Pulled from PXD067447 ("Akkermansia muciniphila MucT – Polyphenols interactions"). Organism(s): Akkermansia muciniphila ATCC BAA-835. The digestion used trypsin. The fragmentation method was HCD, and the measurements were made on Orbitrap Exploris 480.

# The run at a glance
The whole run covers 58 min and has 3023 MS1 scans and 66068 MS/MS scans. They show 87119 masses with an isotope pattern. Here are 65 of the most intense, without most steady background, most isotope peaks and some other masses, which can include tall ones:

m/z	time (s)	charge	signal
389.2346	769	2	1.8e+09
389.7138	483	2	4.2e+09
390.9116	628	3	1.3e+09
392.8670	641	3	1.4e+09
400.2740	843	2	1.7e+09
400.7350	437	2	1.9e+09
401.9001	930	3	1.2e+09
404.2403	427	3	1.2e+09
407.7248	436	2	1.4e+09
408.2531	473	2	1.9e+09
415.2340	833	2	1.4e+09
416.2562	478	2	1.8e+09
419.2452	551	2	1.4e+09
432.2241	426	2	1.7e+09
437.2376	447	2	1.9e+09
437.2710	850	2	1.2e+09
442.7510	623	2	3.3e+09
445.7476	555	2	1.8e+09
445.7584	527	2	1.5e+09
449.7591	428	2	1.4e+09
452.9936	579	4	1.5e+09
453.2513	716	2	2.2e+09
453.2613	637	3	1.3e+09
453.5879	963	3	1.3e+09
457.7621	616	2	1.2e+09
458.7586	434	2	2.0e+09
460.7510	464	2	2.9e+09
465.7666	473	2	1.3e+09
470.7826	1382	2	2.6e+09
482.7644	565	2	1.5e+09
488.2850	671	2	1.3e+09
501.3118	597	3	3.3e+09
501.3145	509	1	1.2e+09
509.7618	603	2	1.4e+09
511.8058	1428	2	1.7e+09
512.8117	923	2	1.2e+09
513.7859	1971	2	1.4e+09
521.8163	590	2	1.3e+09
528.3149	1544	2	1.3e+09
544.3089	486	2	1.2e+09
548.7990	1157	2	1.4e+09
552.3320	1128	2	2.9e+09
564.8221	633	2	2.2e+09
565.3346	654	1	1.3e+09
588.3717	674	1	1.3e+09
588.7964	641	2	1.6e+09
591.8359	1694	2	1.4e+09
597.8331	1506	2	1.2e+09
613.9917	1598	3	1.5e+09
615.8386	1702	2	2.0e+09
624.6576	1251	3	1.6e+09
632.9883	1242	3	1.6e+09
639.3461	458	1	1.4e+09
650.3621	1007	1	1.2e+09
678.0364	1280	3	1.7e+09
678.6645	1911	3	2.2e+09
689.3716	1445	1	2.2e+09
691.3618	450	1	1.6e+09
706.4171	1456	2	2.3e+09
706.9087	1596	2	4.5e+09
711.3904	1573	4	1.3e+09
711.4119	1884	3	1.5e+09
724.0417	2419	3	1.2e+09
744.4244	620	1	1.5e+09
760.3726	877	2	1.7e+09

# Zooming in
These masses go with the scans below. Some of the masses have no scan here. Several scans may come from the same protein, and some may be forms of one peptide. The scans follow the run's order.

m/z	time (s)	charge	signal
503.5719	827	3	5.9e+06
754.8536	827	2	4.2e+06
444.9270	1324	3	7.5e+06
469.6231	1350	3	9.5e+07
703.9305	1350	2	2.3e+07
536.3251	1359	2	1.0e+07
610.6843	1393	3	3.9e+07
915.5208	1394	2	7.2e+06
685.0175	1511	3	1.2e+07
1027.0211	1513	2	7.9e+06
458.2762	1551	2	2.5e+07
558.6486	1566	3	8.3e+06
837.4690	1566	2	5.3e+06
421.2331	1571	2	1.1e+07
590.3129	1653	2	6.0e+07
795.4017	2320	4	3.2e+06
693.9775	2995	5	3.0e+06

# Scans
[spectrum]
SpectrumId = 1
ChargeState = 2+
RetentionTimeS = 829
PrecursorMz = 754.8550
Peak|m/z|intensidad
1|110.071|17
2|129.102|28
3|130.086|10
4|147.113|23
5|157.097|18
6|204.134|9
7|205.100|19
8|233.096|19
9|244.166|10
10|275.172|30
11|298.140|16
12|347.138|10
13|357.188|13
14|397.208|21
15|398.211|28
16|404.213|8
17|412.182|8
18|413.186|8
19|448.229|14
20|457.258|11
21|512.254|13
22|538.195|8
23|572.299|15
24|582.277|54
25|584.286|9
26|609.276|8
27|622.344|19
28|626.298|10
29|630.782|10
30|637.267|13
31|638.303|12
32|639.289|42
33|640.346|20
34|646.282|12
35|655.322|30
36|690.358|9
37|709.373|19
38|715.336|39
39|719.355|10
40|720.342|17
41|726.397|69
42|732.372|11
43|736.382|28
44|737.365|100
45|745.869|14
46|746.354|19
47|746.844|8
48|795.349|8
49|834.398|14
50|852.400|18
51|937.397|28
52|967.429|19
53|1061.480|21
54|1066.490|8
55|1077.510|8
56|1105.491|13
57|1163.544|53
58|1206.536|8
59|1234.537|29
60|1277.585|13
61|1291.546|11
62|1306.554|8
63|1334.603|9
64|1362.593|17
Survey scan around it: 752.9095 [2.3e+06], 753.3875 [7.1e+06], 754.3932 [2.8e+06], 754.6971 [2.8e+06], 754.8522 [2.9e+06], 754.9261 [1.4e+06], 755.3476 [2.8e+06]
Match: YAGRPSMACPAEGAK
How sure: 99%
Ion assignments: y(1)-H2O at 129.102, y(1)-NH3 at 130.086, y(1) at 147.113, y(3) at 275.172, int(PAE) at 298.140, int(GRPS) at 398.211, y(4) at 404.213, b(4) at 448.229, y(6) at 572.299, b(13)-H2O++ at 637.267, b(13)++ at 646.282, y(8) at 746.354, b(8) at 834.398, b(9) at 937.397, y(11) at 1061.480, b(11) at 1105.491, a(12) at 1206.536, b(12) at 1234.537, b(13) at 1291.546, a(14) at 1334.603, b(14) at 1362.593

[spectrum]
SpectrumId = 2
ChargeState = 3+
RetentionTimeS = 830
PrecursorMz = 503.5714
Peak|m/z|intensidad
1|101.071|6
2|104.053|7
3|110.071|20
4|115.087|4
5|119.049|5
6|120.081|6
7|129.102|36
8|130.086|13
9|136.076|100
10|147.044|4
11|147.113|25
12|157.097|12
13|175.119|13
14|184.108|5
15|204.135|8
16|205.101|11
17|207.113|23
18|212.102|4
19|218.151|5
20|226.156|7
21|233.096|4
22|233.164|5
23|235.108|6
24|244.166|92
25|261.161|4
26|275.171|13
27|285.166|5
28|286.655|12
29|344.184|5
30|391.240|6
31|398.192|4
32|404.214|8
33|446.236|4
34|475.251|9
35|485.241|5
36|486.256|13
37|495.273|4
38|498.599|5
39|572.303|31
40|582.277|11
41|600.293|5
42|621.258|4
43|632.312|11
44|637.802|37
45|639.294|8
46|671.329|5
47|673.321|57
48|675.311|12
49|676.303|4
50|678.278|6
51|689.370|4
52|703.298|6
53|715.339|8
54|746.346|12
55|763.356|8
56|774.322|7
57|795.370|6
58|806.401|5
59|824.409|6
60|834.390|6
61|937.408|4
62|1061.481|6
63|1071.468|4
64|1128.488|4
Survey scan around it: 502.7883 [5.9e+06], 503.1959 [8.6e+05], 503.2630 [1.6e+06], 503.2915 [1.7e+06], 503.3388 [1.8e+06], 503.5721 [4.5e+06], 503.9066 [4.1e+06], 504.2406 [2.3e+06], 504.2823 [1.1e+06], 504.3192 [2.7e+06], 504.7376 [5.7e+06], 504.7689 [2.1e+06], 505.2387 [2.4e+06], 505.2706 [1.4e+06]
Same neutral mass as scan 1, in a different charge state and at about the same time. Shared peaks include scan 1's b(8), b(9), y(1), y(3), y(4), y(6), y(8) and y(11).
Match: YAGRPSMACPAEGAK
How sure: 99%
Ion assignments: M immonium at 104.053, y(1)-H2O at 129.102, y(1)-NH3 at 130.086, Y immonium at 136.076, y(1) at 147.113, a(2) at 207.113, y(2) at 218.151, b(2) at 235.108, y(3) at 275.171, int(AGR) at 285.166, y(6)++ at 286.655, y(4) at 404.214, y(5) at 475.251, y(6) at 572.303, b(6) at 632.312, y(13)++ at 637.802, y(14)++ at 673.321, y(7) at 675.311, y(8) at 746.346, b(7) at 763.356, a(8) at 806.401, b(8) at 834.390, b(9) at 937.408, y(11) at 1061.481

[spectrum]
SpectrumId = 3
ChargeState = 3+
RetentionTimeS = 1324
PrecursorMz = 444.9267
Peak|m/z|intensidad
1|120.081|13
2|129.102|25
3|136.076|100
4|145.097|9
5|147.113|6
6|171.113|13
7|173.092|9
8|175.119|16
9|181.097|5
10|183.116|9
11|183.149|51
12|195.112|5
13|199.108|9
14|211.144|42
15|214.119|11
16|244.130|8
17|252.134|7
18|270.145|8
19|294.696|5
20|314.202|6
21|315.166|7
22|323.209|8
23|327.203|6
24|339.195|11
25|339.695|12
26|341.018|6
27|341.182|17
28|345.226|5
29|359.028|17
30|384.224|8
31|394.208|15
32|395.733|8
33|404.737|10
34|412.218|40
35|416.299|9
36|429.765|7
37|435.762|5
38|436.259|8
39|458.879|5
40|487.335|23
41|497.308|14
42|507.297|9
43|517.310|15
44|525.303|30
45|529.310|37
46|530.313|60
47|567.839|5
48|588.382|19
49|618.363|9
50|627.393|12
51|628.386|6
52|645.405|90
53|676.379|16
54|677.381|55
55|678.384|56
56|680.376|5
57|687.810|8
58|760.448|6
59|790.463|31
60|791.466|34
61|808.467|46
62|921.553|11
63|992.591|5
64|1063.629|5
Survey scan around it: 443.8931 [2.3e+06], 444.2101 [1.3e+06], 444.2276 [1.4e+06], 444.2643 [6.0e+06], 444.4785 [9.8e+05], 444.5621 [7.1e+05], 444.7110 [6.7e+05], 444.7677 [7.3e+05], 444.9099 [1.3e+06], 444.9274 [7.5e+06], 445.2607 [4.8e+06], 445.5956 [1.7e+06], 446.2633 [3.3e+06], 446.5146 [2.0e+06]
Match: PTAAALYGTALRK
How sure: 99%
Ion assignments: y(1)-H2O at 129.102, Y immonium at 136.076, int(TA-CO) at 145.097, y(1) at 147.113, a(2) at 171.113, int(TA) at 173.092, b(2)-H2O at 181.097, b(2) at 199.108, int(AAA) at 214.119, int(TAA) at 244.130, b(3)-H2O at 252.134, b(3) at 270.145, y(5)++ at 294.696, y(6)-H2O++ at 314.202, int(TAAA) at 315.166, y(6)++ at 323.209, int(AAAL) at 327.203, b(4) at 341.182, a(5) at 384.224, b(5)-H2O at 394.208, y(7)-H2O++ at 395.733, y(7)++ at 404.737, b(5) at 412.218, y(3) at 416.299, y(4) at 487.335, a(6) at 497.308, b(6)-H2O at 507.297, b(6) at 525.303, y(11)++ at 567.839, y(5) at 588.382, y(12)++ at 618.363, y(6)-H2O at 627.393, y(6)-NH3 at 628.386, y(6) at 645.405, y(7)-H2O at 790.463, y(7) at 808.467, y(8) at 921.553, y(9) at 992.591, y(10) at 1063.629

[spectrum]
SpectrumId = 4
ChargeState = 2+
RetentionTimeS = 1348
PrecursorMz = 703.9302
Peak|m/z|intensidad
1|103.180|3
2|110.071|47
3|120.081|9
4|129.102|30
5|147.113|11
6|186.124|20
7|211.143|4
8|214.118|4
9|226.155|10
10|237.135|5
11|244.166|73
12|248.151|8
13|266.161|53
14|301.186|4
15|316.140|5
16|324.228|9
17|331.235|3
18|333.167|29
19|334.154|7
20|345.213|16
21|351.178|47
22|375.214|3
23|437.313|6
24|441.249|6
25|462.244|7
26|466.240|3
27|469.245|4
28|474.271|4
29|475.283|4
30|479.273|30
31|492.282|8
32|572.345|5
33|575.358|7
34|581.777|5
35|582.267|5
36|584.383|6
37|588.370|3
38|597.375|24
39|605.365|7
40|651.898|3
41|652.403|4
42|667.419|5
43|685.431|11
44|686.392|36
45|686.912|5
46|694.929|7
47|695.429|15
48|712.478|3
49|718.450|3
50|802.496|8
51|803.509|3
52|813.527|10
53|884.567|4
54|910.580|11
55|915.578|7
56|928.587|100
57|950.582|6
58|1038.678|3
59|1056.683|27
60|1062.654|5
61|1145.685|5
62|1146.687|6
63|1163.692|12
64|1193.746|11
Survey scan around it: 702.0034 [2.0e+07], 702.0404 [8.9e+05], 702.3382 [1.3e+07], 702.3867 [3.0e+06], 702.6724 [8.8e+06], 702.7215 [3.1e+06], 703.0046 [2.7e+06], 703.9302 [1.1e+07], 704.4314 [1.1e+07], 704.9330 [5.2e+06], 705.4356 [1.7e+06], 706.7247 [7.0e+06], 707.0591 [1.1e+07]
Match: NVHKPLIIFTPK
How sure: 99%
Ion assignments: H immonium at 110.071, F immonium at 120.081, y(1)-H2O at 129.102, y(1) at 147.113, a(2) at 186.124, int(PL) at 211.143, b(2) at 214.118, y(2)-H2O at 226.155, int(VH) at 237.135, y(2) at 244.166, int(HK) at 266.161, int(PLI) at 324.228, b(3)-H2O at 333.167, b(3)-NH3 at 334.154, y(3) at 345.213, b(3) at 351.178, int(PLII) at 437.313, b(4)-NH3 at 462.244, y(4)-H2O at 474.271, b(4) at 479.273, y(4) at 492.282, int(PLIIF) at 584.383, y(10)-H2O++ at 588.370, y(10)++ at 597.375, y(5) at 605.365, int(PLIIFT) at 685.431, prec-H2O++ at 694.929, y(6) at 718.450, b(7) at 802.496, y(7)-H2O at 813.527, y(8)-H2O at 910.580, b(8) at 915.578, y(8) at 928.587, y(9)-H2O at 1038.678, y(9) at 1056.683, b(9) at 1062.654, b(10)-H2O at 1145.685, b(10)-H2O isotope at 1146.687, b(10) at 1163.692, y(10) at 1193.746

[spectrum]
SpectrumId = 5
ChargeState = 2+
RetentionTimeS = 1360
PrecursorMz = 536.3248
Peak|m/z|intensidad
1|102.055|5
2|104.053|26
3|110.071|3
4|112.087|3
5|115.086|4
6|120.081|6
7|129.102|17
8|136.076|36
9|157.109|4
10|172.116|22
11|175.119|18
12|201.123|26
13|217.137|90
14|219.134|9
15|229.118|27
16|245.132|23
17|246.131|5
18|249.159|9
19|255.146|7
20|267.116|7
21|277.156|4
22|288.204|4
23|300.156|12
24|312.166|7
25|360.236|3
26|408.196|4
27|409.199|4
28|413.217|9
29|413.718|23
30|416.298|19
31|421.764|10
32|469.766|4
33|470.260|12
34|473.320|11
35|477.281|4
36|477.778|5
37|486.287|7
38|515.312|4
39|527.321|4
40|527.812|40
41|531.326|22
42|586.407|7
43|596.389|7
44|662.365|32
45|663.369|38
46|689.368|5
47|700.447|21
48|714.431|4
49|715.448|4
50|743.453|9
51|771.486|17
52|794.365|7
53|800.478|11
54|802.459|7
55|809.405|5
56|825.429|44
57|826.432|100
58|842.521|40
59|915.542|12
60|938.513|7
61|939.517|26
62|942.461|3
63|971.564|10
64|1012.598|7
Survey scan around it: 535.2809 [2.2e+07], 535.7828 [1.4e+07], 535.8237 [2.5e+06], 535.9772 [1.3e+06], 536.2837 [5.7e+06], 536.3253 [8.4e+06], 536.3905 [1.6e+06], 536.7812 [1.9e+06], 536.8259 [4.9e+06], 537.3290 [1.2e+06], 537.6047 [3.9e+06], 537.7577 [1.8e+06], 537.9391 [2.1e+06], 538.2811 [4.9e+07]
Match: RLIAAAFGPR
How sure: 45%
Other contenders: RLLAAAFGPR (45%)
Mass alone cannot separate the I and L versions.
Ion assignments, assuming the first: R-NH3 immonium at 112.087, F immonium at 120.081, y(1)-H2O at 157.109, y(1) at 175.119, y(2)-NH3 at 255.146, y(3)-NH3 at 312.166, prec-H2O++ at 527.321, prec-NH3++ at 527.812, b(6) at 596.389, y(7) at 689.368, b(7) at 743.453, b(8) at 800.478, y(8) at 802.459, y(9) at 915.542
Probably co-isolated: MLYMDKIR (2+), giving b(2) at 245.132, y(2) at 288.204, b(3) at 408.196, y(3) at 416.298, y(4) at 531.326, y(5) at 662.365, y(6) at 825.429, y(7) at 938.513

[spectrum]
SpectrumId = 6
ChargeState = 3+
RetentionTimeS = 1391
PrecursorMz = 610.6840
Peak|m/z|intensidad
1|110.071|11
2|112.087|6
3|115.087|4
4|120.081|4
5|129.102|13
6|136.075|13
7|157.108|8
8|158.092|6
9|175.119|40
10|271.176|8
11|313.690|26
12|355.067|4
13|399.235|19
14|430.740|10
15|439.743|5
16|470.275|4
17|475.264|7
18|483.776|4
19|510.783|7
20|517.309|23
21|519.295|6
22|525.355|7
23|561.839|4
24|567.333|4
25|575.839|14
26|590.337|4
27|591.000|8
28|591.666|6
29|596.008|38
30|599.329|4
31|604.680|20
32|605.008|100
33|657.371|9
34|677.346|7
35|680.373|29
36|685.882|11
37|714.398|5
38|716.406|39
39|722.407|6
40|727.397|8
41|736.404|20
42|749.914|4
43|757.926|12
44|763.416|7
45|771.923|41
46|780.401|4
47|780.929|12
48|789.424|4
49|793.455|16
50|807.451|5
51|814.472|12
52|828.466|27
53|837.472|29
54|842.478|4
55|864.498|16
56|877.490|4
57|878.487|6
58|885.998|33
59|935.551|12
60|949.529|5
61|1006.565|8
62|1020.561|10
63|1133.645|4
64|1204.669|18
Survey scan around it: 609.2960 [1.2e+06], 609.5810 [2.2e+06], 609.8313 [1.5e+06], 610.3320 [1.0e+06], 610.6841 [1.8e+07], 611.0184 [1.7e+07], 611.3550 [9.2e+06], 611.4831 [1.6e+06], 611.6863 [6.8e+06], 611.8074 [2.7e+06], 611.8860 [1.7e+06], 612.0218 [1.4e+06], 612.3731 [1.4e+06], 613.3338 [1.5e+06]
Match: RIEARPTAAALYGTALR
How sure: 99%
Ion assignments: R-NH3 immonium at 112.087, Y immonium at 136.075, y(1)-H2O at 157.108, y(1)-NH3 at 158.092, y(1) at 175.119, y(2)-NH3 at 271.176, b(5)++ at 313.690, b(3) at 399.235, b(8)-NH3++ at 439.743, b(4) at 470.275, b(9)-NH3++ at 475.264, b(9)++ at 483.776, b(10)-NH3++ at 510.783, y(5) at 517.309, b(10)++ at 519.295, b(11)++ at 575.839, prec-H2O+++ at 604.680, prec-NH3+++ at 605.008, b(12)++ at 657.371, y(6) at 680.373, b(13)++ at 685.882, y(14)++ at 716.406, b(14)-H2O++ at 727.397, b(14)++ at 736.404, b(15)-NH3++ at 763.416, b(15)++ at 771.923, y(15)++ at 780.929, y(7) at 793.455, b(7)-NH3 at 807.451, b(16)++ at 828.466, y(16)++ at 837.472, y(8) at 864.498, b(8)-NH3 at 878.487, b(9)-NH3 at 949.529, y(10) at 1006.565, b(10)-NH3 at 1020.561, b(11)-NH3 at 1133.645, y(12) at 1204.669

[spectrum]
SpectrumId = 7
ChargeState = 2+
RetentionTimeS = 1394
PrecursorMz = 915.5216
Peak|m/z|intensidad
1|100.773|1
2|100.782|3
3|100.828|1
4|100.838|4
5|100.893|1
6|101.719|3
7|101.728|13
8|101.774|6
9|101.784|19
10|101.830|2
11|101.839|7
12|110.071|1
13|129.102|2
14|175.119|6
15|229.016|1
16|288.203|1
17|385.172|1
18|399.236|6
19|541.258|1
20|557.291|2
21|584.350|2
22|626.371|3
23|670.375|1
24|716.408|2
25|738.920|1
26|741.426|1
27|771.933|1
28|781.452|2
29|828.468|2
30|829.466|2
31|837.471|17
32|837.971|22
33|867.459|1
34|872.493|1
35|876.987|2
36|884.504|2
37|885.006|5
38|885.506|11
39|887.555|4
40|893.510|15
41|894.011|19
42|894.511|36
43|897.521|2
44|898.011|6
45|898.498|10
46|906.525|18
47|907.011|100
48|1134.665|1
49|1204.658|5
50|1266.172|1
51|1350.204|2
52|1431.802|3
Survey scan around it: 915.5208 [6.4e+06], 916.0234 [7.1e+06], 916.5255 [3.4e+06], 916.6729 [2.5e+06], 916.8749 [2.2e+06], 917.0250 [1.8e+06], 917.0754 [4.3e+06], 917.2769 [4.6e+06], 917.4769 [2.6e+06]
Same neutral mass as scan 6, at another charge and at about the same time. The peaks in common include that scan's b(3), b(15)++, b(16)++, y(1), y(12), y(14)++ and y(16)++.
Match: RIEARPTAAALYGTALR
How sure: 90%
Ion assignments: y(1) at 175.119, y(2) at 288.203, b(3) at 399.236, b(5) at 626.371, y(14)++ at 716.408, b(15)++ at 771.933, b(16)++ at 828.468, y(16)++ at 837.471, y(16)++ isotope at 837.971, prec-H2O++ at 906.525, prec-NH3++ at 907.011, y(12) at 1204.658, y(14) at 1431.802

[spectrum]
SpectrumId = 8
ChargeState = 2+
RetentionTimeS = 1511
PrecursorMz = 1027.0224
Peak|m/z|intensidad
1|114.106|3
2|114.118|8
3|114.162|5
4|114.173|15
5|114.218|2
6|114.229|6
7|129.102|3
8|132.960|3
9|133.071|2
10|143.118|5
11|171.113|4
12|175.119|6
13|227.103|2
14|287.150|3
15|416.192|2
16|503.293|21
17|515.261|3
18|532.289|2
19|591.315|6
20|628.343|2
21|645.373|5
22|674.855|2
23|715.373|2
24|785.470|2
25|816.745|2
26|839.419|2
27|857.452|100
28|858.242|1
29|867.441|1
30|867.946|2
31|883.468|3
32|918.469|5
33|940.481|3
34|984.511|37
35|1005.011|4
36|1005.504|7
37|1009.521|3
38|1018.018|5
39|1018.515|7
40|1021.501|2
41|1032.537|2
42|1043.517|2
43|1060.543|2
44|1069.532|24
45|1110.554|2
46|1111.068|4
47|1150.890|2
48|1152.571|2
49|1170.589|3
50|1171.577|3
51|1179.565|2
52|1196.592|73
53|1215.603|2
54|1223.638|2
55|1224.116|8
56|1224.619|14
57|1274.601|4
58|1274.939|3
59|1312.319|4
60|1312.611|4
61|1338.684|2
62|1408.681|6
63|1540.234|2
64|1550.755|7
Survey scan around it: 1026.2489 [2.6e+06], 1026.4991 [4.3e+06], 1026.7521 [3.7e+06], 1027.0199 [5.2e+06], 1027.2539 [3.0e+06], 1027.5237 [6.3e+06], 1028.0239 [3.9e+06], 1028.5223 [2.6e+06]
Match: FREVLPDPDTPAPDQVTR
How sure: 90%
Ion assignments: y(1) at 175.119, b(2)-NH3 at 287.150, b(3)-NH3 at 416.192, y(4) at 503.293, b(4)-NH3 at 515.261, b(4) at 532.289, b(5)-NH3 at 628.343, b(5) at 645.373, y(6) at 715.373, b(7) at 857.452, y(8) at 883.468, y(9) at 984.511, prec-H2O++ at 1018.018, prec-NH3++ at 1018.515, b(9) at 1069.532, b(10)-H2O at 1152.571, b(10) at 1170.589, y(11)-NH3 at 1179.565, y(11) at 1196.592, b(12) at 1338.684, y(13) at 1408.681, b(14) at 1550.755

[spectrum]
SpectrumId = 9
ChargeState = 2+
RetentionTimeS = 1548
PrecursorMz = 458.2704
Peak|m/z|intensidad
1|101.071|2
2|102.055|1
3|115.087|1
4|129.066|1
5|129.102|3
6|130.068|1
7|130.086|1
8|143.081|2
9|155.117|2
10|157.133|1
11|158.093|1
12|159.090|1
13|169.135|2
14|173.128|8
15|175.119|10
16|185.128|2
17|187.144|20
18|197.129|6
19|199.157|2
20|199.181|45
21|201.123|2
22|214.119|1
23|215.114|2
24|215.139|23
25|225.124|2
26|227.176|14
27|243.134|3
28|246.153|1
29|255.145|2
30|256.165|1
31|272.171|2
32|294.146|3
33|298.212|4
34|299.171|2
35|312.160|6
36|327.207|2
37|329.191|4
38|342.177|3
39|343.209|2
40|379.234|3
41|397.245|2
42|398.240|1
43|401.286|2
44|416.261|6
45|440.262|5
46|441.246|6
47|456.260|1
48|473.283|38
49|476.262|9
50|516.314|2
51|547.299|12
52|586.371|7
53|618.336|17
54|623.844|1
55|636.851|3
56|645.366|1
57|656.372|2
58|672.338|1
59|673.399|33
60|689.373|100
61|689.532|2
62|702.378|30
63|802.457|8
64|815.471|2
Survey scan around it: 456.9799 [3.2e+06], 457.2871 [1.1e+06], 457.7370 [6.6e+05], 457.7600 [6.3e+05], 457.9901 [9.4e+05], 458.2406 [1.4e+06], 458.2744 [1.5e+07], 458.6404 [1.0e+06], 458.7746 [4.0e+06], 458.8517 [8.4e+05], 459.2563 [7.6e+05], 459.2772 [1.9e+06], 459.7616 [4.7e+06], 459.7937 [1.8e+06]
Match: LIAAAFGPR
How sure: 45%
Other contenders: LLAAAFGPR (45%)
Mass alone cannot separate the I and L versions.
Ion assignments, assuming the first: int(AA-CO) at 115.087, int(AA) at 143.081, int(IA-CO) at 157.133, y(1)-NH3 at 158.093, y(1) at 175.119, int(IA) at 185.128, a(2) at 199.181, int(AAA) at 214.119, b(2) at 227.176, y(2)-NH3 at 255.145, int(IAA) at 256.165, y(2) at 272.171, b(3) at 298.212, y(3) at 329.191, y(4) at 476.262, y(5) at 547.299, y(6) at 618.336, y(7) at 689.373, y(8) at 802.457

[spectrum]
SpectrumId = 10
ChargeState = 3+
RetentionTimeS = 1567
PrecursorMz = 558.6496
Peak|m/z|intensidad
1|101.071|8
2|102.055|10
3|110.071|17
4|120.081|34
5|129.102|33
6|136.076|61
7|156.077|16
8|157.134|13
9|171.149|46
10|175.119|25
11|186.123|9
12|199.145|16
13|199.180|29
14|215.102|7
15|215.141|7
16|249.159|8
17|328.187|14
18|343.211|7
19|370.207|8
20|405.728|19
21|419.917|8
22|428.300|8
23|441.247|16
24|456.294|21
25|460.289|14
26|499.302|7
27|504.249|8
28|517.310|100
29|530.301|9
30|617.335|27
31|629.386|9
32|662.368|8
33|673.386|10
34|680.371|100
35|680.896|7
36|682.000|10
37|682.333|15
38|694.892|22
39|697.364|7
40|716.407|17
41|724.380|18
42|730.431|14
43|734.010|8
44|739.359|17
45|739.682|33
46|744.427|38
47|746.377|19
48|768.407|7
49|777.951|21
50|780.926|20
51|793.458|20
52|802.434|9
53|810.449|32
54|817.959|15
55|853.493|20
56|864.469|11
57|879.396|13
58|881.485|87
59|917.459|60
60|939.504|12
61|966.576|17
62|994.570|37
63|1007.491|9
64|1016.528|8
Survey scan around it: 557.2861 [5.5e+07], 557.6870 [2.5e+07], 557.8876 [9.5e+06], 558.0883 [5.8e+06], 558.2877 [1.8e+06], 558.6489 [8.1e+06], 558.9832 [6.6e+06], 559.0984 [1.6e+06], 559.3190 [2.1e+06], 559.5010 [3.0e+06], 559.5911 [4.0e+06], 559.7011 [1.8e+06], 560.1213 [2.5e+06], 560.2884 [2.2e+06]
Against scan 6, this peptide measures about 156.10 Da lighter. The peaks in common include scan 6's y(1), y(5), y(6), y(7), y(14)++ and y(15)++. Moved by the same mass, divided by the ion's charge: that scan's b(9)++ to 405.728 (b(8)++ here), b(10)++ to 441.247 (b(9)++ here).
Match: IEARPTAAALYGTALR
How sure: 99%
Ion assignments: E immonium at 102.055, Y immonium at 136.076, y(1) at 175.119, a(2) at 215.141, b(7)++ at 370.207, b(8)++ at 405.728, b(9)++ at 441.247, y(4) at 460.289, y(5)-H2O at 499.302, y(5) at 517.310, y(6)-H2O at 662.368, y(6) at 680.371, y(14)++ at 716.407, y(15)++ at 780.926, y(7) at 793.458, b(8) at 810.449, a(9) at 853.493, b(9) at 881.485, a(10) at 966.576, b(10) at 994.570

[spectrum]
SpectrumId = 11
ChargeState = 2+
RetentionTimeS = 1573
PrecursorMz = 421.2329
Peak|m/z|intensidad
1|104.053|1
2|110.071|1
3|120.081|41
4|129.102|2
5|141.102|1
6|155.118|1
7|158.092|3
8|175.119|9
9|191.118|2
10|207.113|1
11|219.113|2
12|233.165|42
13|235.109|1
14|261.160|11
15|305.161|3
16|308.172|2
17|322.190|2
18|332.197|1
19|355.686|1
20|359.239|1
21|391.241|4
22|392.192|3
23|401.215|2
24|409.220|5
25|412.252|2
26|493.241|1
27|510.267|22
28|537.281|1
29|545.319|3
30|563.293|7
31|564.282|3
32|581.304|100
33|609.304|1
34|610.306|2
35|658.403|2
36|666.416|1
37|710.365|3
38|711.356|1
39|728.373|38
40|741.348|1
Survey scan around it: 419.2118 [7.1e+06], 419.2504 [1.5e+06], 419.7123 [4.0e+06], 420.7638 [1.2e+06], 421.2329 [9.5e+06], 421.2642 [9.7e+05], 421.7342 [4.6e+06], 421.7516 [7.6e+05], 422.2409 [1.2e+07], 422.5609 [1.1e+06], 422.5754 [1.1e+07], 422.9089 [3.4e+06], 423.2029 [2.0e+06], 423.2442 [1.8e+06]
Match: LFATSFR
How sure: 99%
Ion assignments: F immonium at 120.081, y(1)-NH3 at 158.092, y(1) at 175.119, int(FA-CO) at 191.118, int(SF-CO) at 207.113, int(FA) at 219.113, a(2) at 233.165, int(SF) at 235.109, b(2) at 261.160, y(2)-NH3 at 305.161, y(2) at 322.190, b(3) at 332.197, y(6)-H2O++ at 355.686, y(3)-NH3 at 392.192, y(3) at 409.220, y(4)-NH3 at 493.241, y(4) at 510.267, y(5)-H2O at 563.293, y(5)-NH3 at 564.282, y(5) at 581.304, y(6)-H2O at 710.365, y(6) at 728.373

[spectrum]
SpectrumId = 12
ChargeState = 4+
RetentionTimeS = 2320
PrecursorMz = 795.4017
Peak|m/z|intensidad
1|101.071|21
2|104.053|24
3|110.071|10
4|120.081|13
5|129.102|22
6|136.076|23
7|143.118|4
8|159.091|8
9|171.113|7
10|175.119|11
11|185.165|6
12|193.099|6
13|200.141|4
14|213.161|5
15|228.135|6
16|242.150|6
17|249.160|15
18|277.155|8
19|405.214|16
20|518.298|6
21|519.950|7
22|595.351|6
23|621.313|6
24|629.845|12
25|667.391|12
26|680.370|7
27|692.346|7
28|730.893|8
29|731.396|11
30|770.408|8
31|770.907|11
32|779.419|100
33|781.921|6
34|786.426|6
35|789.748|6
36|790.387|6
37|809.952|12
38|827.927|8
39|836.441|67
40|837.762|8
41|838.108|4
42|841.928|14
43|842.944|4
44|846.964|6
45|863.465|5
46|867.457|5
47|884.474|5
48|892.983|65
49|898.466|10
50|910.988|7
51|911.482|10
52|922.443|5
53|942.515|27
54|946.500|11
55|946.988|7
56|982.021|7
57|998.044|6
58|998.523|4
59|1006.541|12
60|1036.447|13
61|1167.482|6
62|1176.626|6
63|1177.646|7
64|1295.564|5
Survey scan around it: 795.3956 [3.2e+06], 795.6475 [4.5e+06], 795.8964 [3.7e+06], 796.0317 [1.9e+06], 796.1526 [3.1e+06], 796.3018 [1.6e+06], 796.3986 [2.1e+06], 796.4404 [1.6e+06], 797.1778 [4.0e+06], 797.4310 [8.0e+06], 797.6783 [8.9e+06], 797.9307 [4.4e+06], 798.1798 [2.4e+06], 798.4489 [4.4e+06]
Match: YLQLCADDNMQVINPTTPAQYFHALRR
How sure: 90%
Ion assignments: Q immonium at 101.071, M immonium at 104.053, H immonium at 110.071, F immonium at 120.081, Y immonium at 136.076, y(1) at 175.119, int(VI-CO) at 185.165, int(QV-CO) at 200.141, int(VI) at 213.161, int(QV) at 228.135, int(LQ) at 242.150, a(2) at 249.160, b(2) at 277.155, b(3) at 405.214, b(4) at 518.298, y(13)+++ at 519.950, b(5) at 621.313, y(10)++ at 629.845, y(11)++ at 680.370, b(6) at 692.346, y(12)++ at 730.893, y(12)++ isotope at 731.396, y(13)-H2O++ at 770.408, y(13)-NH3++ at 770.907, y(13)++ at 779.419, y(14)-NH3++ at 827.927, y(14)++ at 836.441, y(15)-NH3++ at 884.474, y(15)++ at 892.983, y(16)++ at 942.515, y(17)++ at 1006.541, b(9) at 1036.447, b(10) at 1167.482

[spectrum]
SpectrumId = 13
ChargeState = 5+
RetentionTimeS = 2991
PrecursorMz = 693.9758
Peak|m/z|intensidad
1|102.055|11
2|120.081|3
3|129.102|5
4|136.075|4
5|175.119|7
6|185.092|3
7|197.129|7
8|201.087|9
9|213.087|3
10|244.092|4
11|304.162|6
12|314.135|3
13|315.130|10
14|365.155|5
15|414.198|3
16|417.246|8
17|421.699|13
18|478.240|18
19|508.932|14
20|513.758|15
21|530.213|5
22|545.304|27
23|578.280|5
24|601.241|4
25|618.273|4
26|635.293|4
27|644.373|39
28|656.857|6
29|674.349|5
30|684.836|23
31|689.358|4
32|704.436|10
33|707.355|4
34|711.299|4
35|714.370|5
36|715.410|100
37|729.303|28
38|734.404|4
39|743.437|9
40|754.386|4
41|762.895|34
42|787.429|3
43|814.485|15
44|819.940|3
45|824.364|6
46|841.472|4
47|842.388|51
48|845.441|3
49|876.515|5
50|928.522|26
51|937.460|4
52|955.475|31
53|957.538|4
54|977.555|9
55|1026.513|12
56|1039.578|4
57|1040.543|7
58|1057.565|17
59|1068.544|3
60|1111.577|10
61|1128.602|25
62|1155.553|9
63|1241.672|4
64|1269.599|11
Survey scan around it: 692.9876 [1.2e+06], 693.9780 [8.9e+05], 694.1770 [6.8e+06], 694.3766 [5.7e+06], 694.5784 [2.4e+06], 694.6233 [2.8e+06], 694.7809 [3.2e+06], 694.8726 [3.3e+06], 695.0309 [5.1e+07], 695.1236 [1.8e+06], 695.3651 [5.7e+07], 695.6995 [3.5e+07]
Match: TGISPELFQRVGSILTELPDSFTPHPTLEKR
How sure: 60%
Ion assignments: E immonium at 102.055, F immonium at 120.081, y(1) at 175.119, y(13)+++ at 508.932, y(11)++ at 656.857, y(12)++ at 714.370, b(14)-H2O++ at 734.404, y(6) at 743.437, y(13)-NH3++ at 754.386, y(13)++ at 762.895, b(16)-H2O++ at 841.472, b(8) at 845.441, y(8) at 977.555

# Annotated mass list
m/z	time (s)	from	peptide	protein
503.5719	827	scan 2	YAGRPSMACPAEGAK	oxoglutarate dehydrogenase (succinyl-transferring) (B2UM67)
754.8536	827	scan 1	YAGRPSMACPAEGAK	oxoglutarate dehydrogenase (succinyl-transferring) (B2UM67)
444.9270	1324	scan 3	PTAAALYGTALRK	oxoglutarate dehydrogenase (succinyl-transferring) (B2UM67)
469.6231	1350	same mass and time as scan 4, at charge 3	NVHKPLIIFTPK	oxoglutarate dehydrogenase (succinyl-transferring) (B2UM67)
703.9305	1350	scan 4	NVHKPLIIFTPK	oxoglutarate dehydrogenase (succinyl-transferring) (B2UM67)
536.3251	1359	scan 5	RLIAAAFGPR (I or L uncertain)	oxoglutarate dehydrogenase (succinyl-transferring) (B2UM67)
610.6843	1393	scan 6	RIEARPTAAALYGTALR	oxoglutarate dehydrogenase (succinyl-transferring) (B2UM67)
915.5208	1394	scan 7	RIEARPTAAALYGTALR	oxoglutarate dehydrogenase (succinyl-transferring) (B2UM67)
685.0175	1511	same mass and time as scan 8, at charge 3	FREVLPDPDTPAPDQVTR	oxoglutarate dehydrogenase (succinyl-transferring) (B2UM67)
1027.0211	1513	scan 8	FREVLPDPDTPAPDQVTR	oxoglutarate dehydrogenase (succinyl-transferring) (B2UM67)
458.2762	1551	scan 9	LIAAAFGPR (I or L uncertain)	oxoglutarate dehydrogenase (succinyl-transferring) (B2UM67)
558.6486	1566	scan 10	IEARPTAAALYGTALR	oxoglutarate dehydrogenase (succinyl-transferring) (B2UM67)
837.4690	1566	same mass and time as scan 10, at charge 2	IEARPTAAALYGTALR	oxoglutarate dehydrogenase (succinyl-transferring) (B2UM67)
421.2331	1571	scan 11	LFATSFR	oxoglutarate dehydrogenase (succinyl-transferring) (B2UM67)
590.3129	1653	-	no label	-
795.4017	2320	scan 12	YLQLCADDNMQVINPTTPAQYFHALRR	oxoglutarate dehydrogenase (succinyl-transferring) (B2UM67)
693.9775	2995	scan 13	TGISPELFQRVGSILTELPDSFTPHPTLEKR (uncertain)	oxoglutarate dehydrogenase (succinyl-transferring) (B2UM67), if the peptide is right

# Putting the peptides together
- Scans 1, 2, 3, 4, 5, 6, 7, 8, 9, 10, 11 and 12: 10 peptides of oxoglutarate dehydrogenase (succinyl-transferring) (Amuc_1693, B2UM67). These scans cover residues 460-477, 723-749, 754-765, 786-803, 879-900 and 909-918 of its 921 residues. Scan 13 may belong here too.